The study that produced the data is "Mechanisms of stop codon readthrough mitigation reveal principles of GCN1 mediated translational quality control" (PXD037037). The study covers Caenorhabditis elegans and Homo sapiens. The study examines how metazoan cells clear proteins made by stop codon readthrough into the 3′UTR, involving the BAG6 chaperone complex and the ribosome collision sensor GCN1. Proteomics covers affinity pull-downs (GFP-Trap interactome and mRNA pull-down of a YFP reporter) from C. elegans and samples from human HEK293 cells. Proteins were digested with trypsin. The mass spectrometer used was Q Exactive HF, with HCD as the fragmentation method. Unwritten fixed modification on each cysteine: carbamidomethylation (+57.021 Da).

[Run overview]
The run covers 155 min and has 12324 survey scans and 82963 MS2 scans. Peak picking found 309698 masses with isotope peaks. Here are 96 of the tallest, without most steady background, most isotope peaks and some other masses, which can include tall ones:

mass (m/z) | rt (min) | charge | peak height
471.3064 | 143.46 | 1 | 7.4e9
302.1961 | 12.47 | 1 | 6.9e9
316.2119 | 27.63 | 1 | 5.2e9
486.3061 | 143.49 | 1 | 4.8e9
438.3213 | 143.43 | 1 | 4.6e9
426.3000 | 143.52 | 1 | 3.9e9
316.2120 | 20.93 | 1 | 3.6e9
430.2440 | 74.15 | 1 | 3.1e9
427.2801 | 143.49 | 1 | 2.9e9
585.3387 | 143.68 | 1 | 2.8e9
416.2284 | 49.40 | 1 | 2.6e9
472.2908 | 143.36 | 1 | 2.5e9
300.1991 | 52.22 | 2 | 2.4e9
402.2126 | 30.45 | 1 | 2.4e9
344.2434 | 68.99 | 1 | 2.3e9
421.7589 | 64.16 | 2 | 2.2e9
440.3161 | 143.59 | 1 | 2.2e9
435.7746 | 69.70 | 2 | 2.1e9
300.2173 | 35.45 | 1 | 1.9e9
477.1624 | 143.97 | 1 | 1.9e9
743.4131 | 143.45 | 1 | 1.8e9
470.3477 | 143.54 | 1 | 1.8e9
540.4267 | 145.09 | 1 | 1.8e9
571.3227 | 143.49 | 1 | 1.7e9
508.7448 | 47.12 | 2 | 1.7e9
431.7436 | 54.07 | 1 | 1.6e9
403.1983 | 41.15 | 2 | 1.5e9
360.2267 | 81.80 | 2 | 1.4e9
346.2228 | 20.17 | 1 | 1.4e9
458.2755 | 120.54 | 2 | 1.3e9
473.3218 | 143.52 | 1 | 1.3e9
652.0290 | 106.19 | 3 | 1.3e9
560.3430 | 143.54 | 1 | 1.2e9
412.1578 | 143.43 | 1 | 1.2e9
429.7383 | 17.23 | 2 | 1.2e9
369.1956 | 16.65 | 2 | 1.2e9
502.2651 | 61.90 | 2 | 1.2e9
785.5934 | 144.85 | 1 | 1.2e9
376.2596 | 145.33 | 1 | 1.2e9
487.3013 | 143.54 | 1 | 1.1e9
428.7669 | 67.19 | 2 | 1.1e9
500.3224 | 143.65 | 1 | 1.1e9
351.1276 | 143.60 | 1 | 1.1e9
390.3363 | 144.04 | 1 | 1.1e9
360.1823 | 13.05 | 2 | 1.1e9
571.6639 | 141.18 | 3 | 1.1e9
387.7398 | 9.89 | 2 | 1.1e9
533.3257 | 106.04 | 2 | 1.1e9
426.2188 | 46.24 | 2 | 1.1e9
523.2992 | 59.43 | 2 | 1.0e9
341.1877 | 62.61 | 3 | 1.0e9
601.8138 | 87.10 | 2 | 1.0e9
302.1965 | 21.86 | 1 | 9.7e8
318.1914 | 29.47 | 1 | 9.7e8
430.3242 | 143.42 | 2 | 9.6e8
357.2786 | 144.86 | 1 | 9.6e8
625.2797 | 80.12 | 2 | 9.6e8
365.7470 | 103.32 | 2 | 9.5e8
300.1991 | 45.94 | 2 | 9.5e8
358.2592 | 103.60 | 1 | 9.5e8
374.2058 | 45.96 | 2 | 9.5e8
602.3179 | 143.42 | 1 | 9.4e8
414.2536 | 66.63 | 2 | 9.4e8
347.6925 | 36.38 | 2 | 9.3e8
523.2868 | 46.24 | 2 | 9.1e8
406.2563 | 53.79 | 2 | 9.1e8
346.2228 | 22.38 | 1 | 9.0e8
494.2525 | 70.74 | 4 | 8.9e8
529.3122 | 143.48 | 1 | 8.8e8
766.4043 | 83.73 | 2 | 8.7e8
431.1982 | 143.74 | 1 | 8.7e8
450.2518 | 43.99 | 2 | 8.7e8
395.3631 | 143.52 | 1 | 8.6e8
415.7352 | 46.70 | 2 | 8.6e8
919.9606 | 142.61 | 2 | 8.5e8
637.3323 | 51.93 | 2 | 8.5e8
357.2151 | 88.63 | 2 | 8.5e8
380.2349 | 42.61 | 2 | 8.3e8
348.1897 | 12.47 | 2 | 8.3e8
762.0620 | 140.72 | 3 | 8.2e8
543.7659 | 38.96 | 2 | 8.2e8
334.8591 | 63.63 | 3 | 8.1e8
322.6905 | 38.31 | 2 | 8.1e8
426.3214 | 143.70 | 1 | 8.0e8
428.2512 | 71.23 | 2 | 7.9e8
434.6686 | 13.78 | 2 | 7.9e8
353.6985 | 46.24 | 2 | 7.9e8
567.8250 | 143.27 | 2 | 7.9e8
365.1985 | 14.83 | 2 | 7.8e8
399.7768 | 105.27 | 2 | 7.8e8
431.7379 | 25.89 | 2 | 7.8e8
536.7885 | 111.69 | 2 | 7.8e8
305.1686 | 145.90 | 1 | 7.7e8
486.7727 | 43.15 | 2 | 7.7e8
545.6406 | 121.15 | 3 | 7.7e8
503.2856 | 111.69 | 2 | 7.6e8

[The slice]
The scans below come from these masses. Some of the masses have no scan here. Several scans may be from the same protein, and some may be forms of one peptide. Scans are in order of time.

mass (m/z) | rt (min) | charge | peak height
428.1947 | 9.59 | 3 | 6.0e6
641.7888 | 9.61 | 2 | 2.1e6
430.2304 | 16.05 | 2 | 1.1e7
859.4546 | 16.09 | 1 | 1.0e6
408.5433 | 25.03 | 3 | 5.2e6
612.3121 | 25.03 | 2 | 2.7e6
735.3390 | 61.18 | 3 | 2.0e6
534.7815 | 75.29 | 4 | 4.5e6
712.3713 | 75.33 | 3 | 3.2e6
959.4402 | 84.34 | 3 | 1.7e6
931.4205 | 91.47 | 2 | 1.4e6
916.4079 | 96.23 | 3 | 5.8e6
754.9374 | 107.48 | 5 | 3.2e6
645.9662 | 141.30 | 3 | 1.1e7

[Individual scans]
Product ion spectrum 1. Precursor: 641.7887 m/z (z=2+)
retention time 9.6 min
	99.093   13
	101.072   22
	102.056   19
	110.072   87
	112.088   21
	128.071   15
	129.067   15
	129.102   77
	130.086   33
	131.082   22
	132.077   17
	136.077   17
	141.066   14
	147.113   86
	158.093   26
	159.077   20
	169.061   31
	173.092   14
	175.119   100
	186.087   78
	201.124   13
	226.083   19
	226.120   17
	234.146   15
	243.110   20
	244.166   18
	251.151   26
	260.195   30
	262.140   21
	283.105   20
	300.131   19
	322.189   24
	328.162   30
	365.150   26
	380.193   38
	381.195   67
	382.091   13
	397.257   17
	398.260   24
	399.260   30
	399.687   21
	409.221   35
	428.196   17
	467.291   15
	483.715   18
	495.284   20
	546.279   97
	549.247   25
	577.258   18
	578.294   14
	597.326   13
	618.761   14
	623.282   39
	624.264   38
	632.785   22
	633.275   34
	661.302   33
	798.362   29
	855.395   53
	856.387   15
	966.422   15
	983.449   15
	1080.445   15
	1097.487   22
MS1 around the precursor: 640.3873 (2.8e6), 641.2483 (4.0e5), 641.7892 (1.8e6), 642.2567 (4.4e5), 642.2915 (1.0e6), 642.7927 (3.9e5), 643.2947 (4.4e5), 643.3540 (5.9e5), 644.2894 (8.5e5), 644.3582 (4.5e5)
Peak labels: 101.072 is Q immonium | 110.072 is H immonium | 112.088 is R-NH3 immonium | 158.093 is a(2)+ | 169.061 is b(2)-NH3+ | 175.119 is y(1)+ | 186.087 is b(2)+ | 243.110 is internal QN | 283.105 is b(3)-NH3+ | 300.131 is b(3)+ | 322.189 is y(2)+ | 399.687 is y(6)++ | 409.221 is y(3)+ | 428.196 is b(4)+ | 483.715 is y(8)-NH3++ | 546.279 is y(4)+ | 549.247 is y(9)++ | 632.785 is precursor-H2O++ | 633.275 is precursor-NH3++ | 661.302 is y(5)+ | 798.362 is y(6)+ | 855.395 is y(7)+ | 966.422 is y(8)-NH3+ | 983.449 is y(8)+ | 1080.445 is y(9)-NH3+ | 1097.487 is y(9)+
Possible identities:
#1 GQNQGHDHSFR [near certain, 99%]

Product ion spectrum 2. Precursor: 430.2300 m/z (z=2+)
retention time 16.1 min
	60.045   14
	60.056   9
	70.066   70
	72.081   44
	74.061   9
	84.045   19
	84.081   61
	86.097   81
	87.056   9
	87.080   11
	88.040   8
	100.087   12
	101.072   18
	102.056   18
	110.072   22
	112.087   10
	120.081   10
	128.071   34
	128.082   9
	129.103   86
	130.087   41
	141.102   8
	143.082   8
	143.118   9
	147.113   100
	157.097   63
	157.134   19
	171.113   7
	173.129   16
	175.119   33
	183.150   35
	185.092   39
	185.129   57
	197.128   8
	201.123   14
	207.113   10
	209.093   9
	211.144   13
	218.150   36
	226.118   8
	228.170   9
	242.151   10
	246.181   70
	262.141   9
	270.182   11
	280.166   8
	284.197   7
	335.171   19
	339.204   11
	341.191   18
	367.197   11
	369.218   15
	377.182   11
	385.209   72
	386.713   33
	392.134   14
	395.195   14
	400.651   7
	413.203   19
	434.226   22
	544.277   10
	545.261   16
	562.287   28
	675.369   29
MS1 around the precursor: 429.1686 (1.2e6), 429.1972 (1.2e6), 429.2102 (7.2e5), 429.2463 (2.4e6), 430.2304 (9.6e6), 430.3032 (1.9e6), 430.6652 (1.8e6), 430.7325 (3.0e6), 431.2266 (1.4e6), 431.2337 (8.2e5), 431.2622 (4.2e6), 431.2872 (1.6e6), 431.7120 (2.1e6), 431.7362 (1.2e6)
Peak labels: 60.045 is a(1)+ | 70.066 is P immonium | 84.045 is E-H2O immonium | 84.081 is K-NH3 immonium | 86.097 is L/I immonium | 101.072 is Q immonium | 102.056 is E immonium | 129.103 is y(1)-H2O+ | 130.087 is y(1)-NH3+ | 147.113 is y(1)+ | 157.097 is a(2)+ | 185.092 is b(2)+ | 201.123 is y(2)-NH3+ | 218.150 is y(2)+ | 270.182 is a(3)+ | 280.166 is b(3)-H2O+ | 339.204 is internal PIQ | 386.713 is y(7)++ | 434.226 is y(4)+ | 544.277 is y(5)-H2O+ | 545.261 is y(5)-NH3+ | 562.287 is y(5)+ | 675.369 is y(6)+
Possible identities:
#1 SPIQSEAK [near certain, 99%]

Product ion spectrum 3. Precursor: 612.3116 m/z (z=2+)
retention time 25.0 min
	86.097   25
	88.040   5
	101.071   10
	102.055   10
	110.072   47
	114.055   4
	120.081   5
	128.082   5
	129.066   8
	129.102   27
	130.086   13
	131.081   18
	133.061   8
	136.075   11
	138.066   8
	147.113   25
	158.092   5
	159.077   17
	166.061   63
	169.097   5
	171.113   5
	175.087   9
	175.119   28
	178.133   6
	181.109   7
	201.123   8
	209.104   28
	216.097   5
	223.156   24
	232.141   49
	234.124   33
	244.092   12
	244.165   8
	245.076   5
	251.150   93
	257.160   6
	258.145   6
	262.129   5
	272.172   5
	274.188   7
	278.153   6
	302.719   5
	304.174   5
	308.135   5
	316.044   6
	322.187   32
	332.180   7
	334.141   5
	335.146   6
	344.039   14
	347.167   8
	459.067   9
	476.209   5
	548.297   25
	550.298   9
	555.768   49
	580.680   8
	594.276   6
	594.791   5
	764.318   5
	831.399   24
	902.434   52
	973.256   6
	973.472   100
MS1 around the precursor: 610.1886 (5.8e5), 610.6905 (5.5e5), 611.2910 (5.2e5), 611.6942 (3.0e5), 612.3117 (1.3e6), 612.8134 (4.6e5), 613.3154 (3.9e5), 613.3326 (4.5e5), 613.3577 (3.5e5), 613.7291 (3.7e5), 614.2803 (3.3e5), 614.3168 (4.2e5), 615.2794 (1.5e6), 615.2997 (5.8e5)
Peak labels: 86.097 is L/I immonium | 88.040 is D immonium | 101.071 is Q immonium | 102.055 is E immonium | 110.072 is H immonium | 129.066 is internal AG | 158.092 is y(1)-NH3+ | 175.119 is y(1)+ | 181.109 is internal HA-CO | 209.104 is internal HA | 223.156 is a(2)+ | 232.141 is y(2)+ | 245.076 is internal ED | 251.150 is b(2)+ | 304.174 is b(3)-H2O+ | 322.187 is b(3)+ | 347.167 is y(3)+ | 476.209 is y(4)+ | 555.768 is y(11)++ | 831.399 is y(8)+ | 902.434 is y(9)+ | 973.472 is y(10)+
Possible identities:
#1 IHAAGGQIEDGR [near certain, 99%]

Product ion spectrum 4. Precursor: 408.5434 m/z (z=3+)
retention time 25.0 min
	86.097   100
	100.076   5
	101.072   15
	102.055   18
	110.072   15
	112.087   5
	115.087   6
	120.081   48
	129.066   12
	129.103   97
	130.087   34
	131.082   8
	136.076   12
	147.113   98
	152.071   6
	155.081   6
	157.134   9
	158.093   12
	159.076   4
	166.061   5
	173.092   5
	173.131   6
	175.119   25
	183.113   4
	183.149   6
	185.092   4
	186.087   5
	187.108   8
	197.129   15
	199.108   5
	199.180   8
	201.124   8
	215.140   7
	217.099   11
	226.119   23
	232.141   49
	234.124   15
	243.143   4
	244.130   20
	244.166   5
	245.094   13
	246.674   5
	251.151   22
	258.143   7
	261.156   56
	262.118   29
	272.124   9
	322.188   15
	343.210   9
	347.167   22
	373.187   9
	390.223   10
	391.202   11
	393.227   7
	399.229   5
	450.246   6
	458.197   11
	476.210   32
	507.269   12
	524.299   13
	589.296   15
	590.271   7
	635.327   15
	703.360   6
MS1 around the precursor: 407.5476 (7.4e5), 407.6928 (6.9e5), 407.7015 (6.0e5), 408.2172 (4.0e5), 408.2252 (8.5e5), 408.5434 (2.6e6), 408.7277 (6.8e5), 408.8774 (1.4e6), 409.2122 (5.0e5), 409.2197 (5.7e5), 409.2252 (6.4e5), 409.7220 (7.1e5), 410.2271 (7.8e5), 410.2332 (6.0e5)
Same neutral mass as scan 3, at another charge and at about the same time. Recurring here: that scan's b(2)+, b(3)+, y(1)+, y(2)+, y(3)+ and y(4)+.
Peak labels: 86.097 is L/I immonium | 101.072 is Q immonium | 102.055 is E immonium | 110.072 is H immonium | 112.087 is R-NH3 immonium | 158.093 is y(1)-NH3+ | 175.119 is y(1)+ | 186.087 is internal AGG | 232.141 is y(2)+ | 251.151 is b(2)+ | 322.188 is b(3)+ | 347.167 is y(3)+ | 393.227 is b(4)+ | 450.246 is b(5)+ | 458.197 is y(4)-H2O+ | 476.210 is y(4)+ | 507.269 is b(6)+ | 589.296 is y(5)+ | 635.327 is b(7)+
Possible identities:
#1 IHAAGGQIEDGR [near certain, 99%]

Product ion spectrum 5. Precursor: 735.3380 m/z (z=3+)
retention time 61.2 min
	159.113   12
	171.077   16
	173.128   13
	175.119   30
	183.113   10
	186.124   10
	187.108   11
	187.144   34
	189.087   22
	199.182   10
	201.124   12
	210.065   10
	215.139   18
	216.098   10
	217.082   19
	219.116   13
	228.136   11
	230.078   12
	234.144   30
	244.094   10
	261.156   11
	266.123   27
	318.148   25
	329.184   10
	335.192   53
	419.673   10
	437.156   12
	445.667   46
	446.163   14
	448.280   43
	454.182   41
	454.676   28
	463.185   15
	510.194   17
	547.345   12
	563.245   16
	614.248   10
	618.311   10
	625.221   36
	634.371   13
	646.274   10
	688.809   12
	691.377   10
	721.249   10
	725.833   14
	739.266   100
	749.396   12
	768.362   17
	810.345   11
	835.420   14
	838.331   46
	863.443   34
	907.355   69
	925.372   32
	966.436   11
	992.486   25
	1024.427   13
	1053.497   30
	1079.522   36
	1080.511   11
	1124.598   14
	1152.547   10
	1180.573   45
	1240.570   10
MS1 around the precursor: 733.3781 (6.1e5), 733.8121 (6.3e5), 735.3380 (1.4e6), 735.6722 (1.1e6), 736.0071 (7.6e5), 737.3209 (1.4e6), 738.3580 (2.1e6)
Peak labels: 159.113 is internal VS-CO | 171.077 is internal TS-H2O | 173.128 is internal VT-CO | 183.113 is internal VT-H2O | 187.108 is internal VS | 187.144 is internal IT-CO | 189.087 is internal TS | 201.124 is internal VT | 215.139 is internal IT | 216.098 is internal EN-CO | 217.082 is internal SE | 230.078 is internal DN | 234.144 is y(2)+ | 244.094 is internal EN | 266.123 is b(2)+ | 335.192 is y(3)+ | 419.673 is b(7)++ | 448.280 is y(4)+ | 454.182 is b(8)-H2O++ | 454.676 is b(8)-NH3++ | 463.185 is b(8)++ | 510.194 is b(4)+ | 547.345 is y(5)+ | 563.245 is b(10)++ | 625.221 is b(5)+ | 634.371 is y(6)+ | 721.249 is b(6)-H2O+ | 739.266 is b(6)+ | 749.396 is y(7)+ | 838.331 is b(7)+ | 863.443 is y(8)+ | 907.355 is b(8)-H2O+ | 925.372 is b(8)+ | 992.486 is y(9)+ | 1024.427 is b(9)+ | 1079.522 is y(10)+ | 1180.573 is y(11)+
Possible identities:
#1 HQEDDNVSVTSENDSVITSK [near certain, 99%]

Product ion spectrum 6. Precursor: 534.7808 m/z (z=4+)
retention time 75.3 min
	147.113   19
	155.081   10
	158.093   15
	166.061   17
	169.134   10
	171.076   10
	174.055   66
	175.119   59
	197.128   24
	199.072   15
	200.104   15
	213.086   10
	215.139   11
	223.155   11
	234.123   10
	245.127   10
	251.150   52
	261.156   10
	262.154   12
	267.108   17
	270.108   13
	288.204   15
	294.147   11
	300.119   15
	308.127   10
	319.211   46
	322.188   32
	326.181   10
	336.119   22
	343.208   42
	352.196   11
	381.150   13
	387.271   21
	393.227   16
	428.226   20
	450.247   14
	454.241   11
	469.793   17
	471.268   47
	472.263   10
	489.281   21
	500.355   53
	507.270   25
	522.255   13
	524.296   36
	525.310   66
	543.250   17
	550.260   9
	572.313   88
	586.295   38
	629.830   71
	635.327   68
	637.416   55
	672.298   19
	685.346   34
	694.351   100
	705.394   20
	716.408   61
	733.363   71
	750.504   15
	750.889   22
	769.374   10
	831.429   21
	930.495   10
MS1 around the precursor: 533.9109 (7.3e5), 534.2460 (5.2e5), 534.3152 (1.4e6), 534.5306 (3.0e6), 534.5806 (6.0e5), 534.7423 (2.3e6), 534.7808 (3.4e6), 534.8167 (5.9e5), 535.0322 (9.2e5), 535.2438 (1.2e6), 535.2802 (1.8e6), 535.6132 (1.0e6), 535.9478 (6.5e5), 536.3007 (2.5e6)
Peak labels: 158.093 is y(1)-NH3+ | 175.119 is y(1)+ | 200.104 is internal AAG | 223.155 is a(2)+ | 245.127 is y(2)-NH3+ | 251.150 is b(2)+ | 262.154 is y(2)+ | 322.188 is b(3)+ | 393.227 is b(4)+ | 428.226 is internal DGRV | 450.247 is b(5)+ | 471.268 is y(4)-H2O+ | 489.281 is y(4)+ | 507.270 is b(6)+ | 572.313 is y(11)++ | 629.830 is y(12)++ | 635.327 is b(7)+ | 685.346 is y(13)-H2O++ | 694.351 is y(13)++ | 716.408 is y(7)+ | 750.889 is y(14)++ | 831.429 is y(8)+ | 930.495 is y(9)+
Possible identities:
#1 IHAAGGQIEDGRVN(deam)GGLNLSR with an M+1 precursor [very likely, 90%]

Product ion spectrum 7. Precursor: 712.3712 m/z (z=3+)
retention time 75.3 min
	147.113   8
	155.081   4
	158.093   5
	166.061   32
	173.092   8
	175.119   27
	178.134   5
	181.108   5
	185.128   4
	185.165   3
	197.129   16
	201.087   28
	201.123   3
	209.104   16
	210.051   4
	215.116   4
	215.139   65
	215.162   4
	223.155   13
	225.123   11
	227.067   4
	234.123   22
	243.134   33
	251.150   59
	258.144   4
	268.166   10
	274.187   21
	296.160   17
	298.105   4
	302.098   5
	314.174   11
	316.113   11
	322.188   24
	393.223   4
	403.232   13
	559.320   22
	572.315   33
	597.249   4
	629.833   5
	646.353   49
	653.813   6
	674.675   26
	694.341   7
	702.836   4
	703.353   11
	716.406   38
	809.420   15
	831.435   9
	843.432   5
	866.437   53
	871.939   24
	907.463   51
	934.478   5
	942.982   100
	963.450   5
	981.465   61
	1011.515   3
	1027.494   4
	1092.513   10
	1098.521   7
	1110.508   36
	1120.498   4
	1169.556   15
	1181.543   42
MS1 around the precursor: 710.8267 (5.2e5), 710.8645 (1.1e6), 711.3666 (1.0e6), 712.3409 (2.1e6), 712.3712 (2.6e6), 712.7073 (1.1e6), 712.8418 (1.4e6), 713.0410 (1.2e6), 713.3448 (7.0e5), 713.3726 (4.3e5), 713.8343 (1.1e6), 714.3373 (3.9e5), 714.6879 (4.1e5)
Compared with scan 3, the neutral mass is about 911.48 Da heavier. The peaks in common include that scan's b(2)+, b(3)+ and y(1)+. Moved by the same mass, divided by the ion's charge: that scan's y(11)++ to 1011.515 (y(20)++ here).
Peak labels: 158.093 is y(1)-NH3+ | 175.119 is y(1)+ | 223.155 is a(2)+ | 251.150 is b(2)+ | 302.098 is internal EDG | 322.188 is b(3)+ | 393.223 is b(4)+ | 572.315 is y(11)++ | 629.833 is y(12)++ | 674.675 is y(20)+++ | 716.406 is y(7)+ | 831.435 is y(8)+ | 843.432 is y(16)++ | 871.939 is y(17)++ | 907.463 is y(18)++ | 942.982 is y(19)++ | 1011.515 is y(20)++
Possible identities:
#1 IHAAGGQIEDGRVN(deam)GGLNLSR [near certain, 99%]

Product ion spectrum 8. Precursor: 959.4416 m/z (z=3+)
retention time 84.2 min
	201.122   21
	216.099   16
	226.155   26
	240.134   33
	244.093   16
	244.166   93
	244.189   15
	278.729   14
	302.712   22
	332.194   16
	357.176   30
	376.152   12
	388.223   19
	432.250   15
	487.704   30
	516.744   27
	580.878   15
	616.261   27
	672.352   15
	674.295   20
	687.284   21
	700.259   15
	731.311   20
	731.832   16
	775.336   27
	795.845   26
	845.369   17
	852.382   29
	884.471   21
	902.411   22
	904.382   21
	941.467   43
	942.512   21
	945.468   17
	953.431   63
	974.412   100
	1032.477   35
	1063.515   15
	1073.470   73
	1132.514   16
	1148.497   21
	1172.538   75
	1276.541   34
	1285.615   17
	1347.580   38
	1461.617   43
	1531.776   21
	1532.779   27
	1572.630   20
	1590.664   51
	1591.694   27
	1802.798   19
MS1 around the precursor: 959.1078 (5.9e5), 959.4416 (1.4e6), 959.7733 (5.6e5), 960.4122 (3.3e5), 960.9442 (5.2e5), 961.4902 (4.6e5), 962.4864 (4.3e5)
Peak labels: 226.155 is y(2)-H2O+ | 240.134 is b(2)-H2O+ | 244.093 is internal EN | 244.166 is y(2)+ | 357.176 is internal IEN | 388.223 is y(4)+ | 487.704 is b(9)++ | 516.744 is y(9)++ | 616.261 is b(5)+ | 674.295 is y(12)++ | 687.284 is b(6)+ | 731.311 is y(13)++ | 775.336 is y(7)+ | 795.845 is y(14)++ | 845.369 is b(8)+ | 852.382 is y(15)++ | 904.382 is y(8)+ | 953.431 is precursor-NH3+++ | 974.412 is b(9)+ | 1032.477 is y(9)+ | 1073.470 is b(10)+ | 1172.538 is b(11)+ | 1276.541 is y(11)+ | 1285.615 is b(12)+ | 1347.580 is y(12)+ | 1461.617 is y(13)+ | 1572.630 is y(14)-H2O+ | 1590.664 is y(14)+ | 1802.798 is y(16)+
Possible identities:
#1 KENEDASAEVVIENAEDKEEEEGSPK with an M+1 precursor [near certain, 99%]

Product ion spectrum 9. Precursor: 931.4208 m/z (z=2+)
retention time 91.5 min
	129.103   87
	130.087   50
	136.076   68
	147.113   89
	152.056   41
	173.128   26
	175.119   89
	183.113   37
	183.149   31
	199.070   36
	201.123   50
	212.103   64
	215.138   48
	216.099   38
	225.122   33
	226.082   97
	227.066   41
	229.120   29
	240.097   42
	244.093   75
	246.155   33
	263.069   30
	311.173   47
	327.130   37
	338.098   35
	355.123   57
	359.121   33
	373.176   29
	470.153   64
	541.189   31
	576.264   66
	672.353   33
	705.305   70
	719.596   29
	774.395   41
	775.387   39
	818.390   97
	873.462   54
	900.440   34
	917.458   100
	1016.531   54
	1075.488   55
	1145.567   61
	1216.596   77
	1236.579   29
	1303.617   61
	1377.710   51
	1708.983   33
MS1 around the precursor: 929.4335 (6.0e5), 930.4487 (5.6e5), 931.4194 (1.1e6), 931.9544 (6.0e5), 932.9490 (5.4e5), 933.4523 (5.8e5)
Peak labels: 129.103 is y(1)-H2O+ | 130.087 is y(1)-NH3+ | 147.113 is y(1)+ | 201.123 is internal EV-CO | 216.099 is a(2)+ | 226.082 is b(2)-H2O+ | 227.066 is b(2)-NH3+ | 229.120 is internal EV | 244.093 is b(2)+ | 355.123 is b(3)-H2O+ | 359.121 is internal NED | 373.176 is y(3)-H2O+ | 470.153 is b(4)-H2O+ | 541.189 is b(5)-H2O+ | 576.264 is y(5)+ | 705.305 is y(6)+ | 818.390 is y(7)+ | 917.458 is y(8)+ | 1016.531 is y(9)+ | 1145.567 is y(10)+ | 1216.596 is y(11)+
Possible identities:
#1 ENEDASAEVVIENAEDK [near certain, 99%]

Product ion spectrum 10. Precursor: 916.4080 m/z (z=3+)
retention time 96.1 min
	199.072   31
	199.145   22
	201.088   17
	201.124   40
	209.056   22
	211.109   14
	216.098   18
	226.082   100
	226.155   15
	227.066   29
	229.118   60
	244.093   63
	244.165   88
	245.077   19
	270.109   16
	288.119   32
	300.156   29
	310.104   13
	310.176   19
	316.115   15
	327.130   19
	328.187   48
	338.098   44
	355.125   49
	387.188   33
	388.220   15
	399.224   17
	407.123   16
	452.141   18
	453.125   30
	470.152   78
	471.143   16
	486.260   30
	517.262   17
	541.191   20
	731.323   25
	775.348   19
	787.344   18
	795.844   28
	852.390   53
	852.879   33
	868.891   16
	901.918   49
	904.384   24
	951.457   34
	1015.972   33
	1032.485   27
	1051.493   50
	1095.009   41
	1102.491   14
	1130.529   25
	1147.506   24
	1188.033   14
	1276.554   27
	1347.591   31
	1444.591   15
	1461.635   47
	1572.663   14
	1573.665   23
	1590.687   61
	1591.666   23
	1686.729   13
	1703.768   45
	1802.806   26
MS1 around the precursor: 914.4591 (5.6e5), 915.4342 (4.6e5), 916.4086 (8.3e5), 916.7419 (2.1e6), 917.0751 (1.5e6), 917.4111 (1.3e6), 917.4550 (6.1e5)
Compared with scan 9, the neutral mass is about 885.38 Da heavier. Shared peaks include scan 9's b(2)+. Moved by the same mass: scan 9's y(1)+ to 1032.485 (y(9)+ here), y(5)+ to 1461.635 (y(13)+ here), y(6)+ to 1590.687 (y(14)+ here), y(7)+ to 1703.768 (y(15)+ here).
Peak labels: 199.145 is internal VV | 201.088 is internal AE | 201.124 is internal EV-CO | 211.109 is internal EV-H2O | 216.098 is a(2)+ | 226.082 is b(2)-H2O+ | 226.155 is y(2)-H2O+ | 227.066 is b(2)-NH3+ | 229.118 is internal EV | 244.093 is b(2)+ | 244.165 is y(2)+ | 245.077 is internal ED | 270.109 is internal SAE-H2O | 288.119 is internal SAE | 300.156 is internal AEV | 310.176 is internal EVV-H2O | 316.115 is internal EDA | 328.187 is internal EVV | 355.125 is b(3)-H2O+ | 387.188 is internal KEE | 388.220 is y(4)+ | 399.224 is internal AEVV | 470.152 is b(4)-H2O+ | 517.262 is y(5)+ | 541.191 is b(5)-H2O+ | 731.323 is y(13)++ | 775.348 is y(7)+ | 795.844 is y(14)++ | 852.390 is y(15)++ | 901.918 is y(16)++ | 904.384 is y(8)+ | 951.457 is y(17)++ | 1015.972 is y(18)++ | 1032.485 is y(9)+ | 1051.493 is y(19)++ | 1095.009 is y(20)++ | 1130.529 is y(21)++ | 1147.506 is y(10)+ | 1188.033 is y(22)++ | 1276.554 is y(11)+ | 1347.591 is y(12)+ | 1461.635 is y(13)+ | 1572.663 is y(14)-H2O+ | 1573.665 is y(14)-NH3+ | 1590.687 is y(14)+ | 1686.729 is y(15)-NH3+ | 1703.768 is y(15)+
Possible identities:
#1 ENEDASAEVVIENAEDKEEEEGSPK [near certain, 99%]

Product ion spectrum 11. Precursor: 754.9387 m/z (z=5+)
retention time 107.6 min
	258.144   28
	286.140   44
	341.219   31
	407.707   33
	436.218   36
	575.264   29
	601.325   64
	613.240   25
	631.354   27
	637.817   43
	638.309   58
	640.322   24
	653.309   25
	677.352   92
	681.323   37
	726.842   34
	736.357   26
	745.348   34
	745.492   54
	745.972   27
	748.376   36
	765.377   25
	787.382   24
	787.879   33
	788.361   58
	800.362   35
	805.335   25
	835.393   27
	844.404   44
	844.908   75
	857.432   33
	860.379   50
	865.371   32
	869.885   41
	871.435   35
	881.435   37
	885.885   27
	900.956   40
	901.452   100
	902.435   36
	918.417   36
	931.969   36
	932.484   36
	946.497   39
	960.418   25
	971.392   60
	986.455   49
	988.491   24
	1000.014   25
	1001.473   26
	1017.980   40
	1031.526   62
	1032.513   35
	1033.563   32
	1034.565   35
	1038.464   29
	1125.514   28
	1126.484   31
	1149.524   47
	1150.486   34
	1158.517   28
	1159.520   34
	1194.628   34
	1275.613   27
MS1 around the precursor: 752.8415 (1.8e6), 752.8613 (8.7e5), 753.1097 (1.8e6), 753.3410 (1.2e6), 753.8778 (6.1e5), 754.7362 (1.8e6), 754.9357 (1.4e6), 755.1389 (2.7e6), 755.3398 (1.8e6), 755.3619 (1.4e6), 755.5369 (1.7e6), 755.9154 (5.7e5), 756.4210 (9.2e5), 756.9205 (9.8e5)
Peak labels: 407.707 is y(8)++ | 436.218 is y(9)++ | 575.264 is y(11)++ | 653.309 is y(13)++ | 677.352 is y(7)+ | 726.842 is y(14)++ | 800.362 is y(15)++ | 860.379 is y(16)-NH3++ | 871.435 is y(9)+ | 986.455 is y(10)+ | 1038.464 is y(27)+++ | 1149.524 is y(11)+ | 1150.486 is b(19)-H2O++
Possible identities:
#1 VNQEDAHNCVVDLHTDWHM(ox)FGVYDGHGGTEVSK with an M+1 precursor [likely, 70%]
#2 VNQEDAHNCVVDLHTDW(ox)HMFGVYDGHGGTEVSK with an M+1 precursor [long shot, 10%]

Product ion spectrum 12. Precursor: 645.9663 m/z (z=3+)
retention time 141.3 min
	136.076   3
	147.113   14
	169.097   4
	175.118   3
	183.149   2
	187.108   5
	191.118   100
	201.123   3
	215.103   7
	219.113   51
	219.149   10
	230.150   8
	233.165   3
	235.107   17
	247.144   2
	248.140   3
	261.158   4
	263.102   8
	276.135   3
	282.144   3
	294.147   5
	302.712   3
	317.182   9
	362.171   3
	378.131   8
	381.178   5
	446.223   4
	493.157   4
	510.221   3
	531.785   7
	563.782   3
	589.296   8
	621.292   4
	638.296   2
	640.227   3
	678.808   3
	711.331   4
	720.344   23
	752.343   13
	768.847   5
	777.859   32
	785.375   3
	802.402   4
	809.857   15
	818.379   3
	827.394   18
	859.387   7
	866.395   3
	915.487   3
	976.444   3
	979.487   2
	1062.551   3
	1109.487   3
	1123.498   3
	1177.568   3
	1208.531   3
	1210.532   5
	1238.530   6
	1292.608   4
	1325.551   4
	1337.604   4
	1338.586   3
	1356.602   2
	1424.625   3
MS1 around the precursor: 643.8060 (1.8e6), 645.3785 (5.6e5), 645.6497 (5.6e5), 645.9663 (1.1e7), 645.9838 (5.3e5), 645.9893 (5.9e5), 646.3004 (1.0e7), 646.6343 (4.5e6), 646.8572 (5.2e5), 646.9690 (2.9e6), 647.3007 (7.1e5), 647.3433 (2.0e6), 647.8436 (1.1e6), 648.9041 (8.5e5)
Peak labels: 147.113 is y(1)+ | 187.108 is internal VD-CO | 191.118 is a(2)+ | 215.103 is internal VD | 219.113 is b(2)+ | 219.149 is internal FV-CO | 230.150 is y(2)-CH4SO+ | 233.165 is internal FI-CO | 235.107 is internal DF-CO | 247.144 is internal FV | 261.158 is internal FI | 263.102 is internal DF | 276.135 is y(2)-H2O+ | 294.147 is y(2)+ | 317.182 is y(3)-CH4SO+ | 362.171 is internal FVD | 378.131 is internal DFD | 381.178 is y(3)+ | 446.223 is y(4)-CH4SO+ | 493.157 is internal DFDD | 510.221 is y(4)+ | 531.785 is y(9)-CH4SO++ | 563.782 is y(9)++ | 589.296 is y(10)-CH4SO++ | 621.292 is y(10)++ | 678.808 is y(11)++ | 720.344 is y(12)-CH4SO++ | 752.343 is y(12)++ | 777.859 is y(13)-CH4SO++ | 802.402 is y(7)-CH4SO+ | 809.857 is y(13)++ | 827.394 is y(14)-CH4SO++ | 859.387 is y(14)++ | 866.395 is y(7)+ | 915.487 is y(8)-CH4SO+ | 979.487 is y(8)+ | 1062.551 is y(9)-CH4SO+ | 1292.608 is y(11)-CH4SO+ | 1338.586 is y(11)-H2O+ | 1356.602 is y(11)+
Possible identities:
#1 AFVDFDDFIRAEESM(ox)K [near certain, 99%]

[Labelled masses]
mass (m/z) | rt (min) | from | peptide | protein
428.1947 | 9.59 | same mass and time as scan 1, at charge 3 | GQNQGHDHSFR | atx-2
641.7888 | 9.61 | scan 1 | GQNQGHDHSFR | atx-2
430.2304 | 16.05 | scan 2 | SPIQSEAK | ppm-1.G
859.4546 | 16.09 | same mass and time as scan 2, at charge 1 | SPIQSEAK | ppm-1.G
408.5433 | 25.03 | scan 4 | IHAAGGQIEDGR | ppm-1.G
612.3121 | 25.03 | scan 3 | IHAAGGQIEDGR | ppm-1.G
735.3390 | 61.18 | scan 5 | HQEDDNVSVTSENDSVITSK | atx-2
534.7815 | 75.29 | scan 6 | IHAAGGQIEDGRVN(deam)GGLNLSR with an M+1 precursor | ppm-1.G
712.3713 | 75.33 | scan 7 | IHAAGGQIEDGRVN(deam)GGLNLSR | ppm-1.G
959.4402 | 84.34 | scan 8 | KENEDASAEVVIENAEDKEEEEGSPK with an M+1 precursor | ppm-1.G
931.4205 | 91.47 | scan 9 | ENEDASAEVVIENAEDK | ppm-1.G
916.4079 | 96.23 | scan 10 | ENEDASAEVVIENAEDKEEEEGSPK | ppm-1.G
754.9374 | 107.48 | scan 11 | VNQEDAHNCVVDLHTDWHM(ox)FGVYDGHGGTEVSK with an M+1 precursor (uncertain) | ppm-1.G, if the peptide is right
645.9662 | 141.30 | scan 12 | AFVDFDDFIRAEESM(ox)K | ppm-1.G

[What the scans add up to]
- Scans 1 and 5: 2 peptides of Ataxin-2 homolog (atx-2, G5ED29). These scans cover residues 331-341 and 467-486 of its 959 residues.
- Scans 2, 3, 4, 6, 7, 8, 9, 10 and 12: 7 peptides of Protein phosphatase ppm-1.G (ppm-1.G, P49595). These scans cover residues 94-109, 196-221, 231-238 and 365-385 of its 491 residues. Scan 11 may belong here too.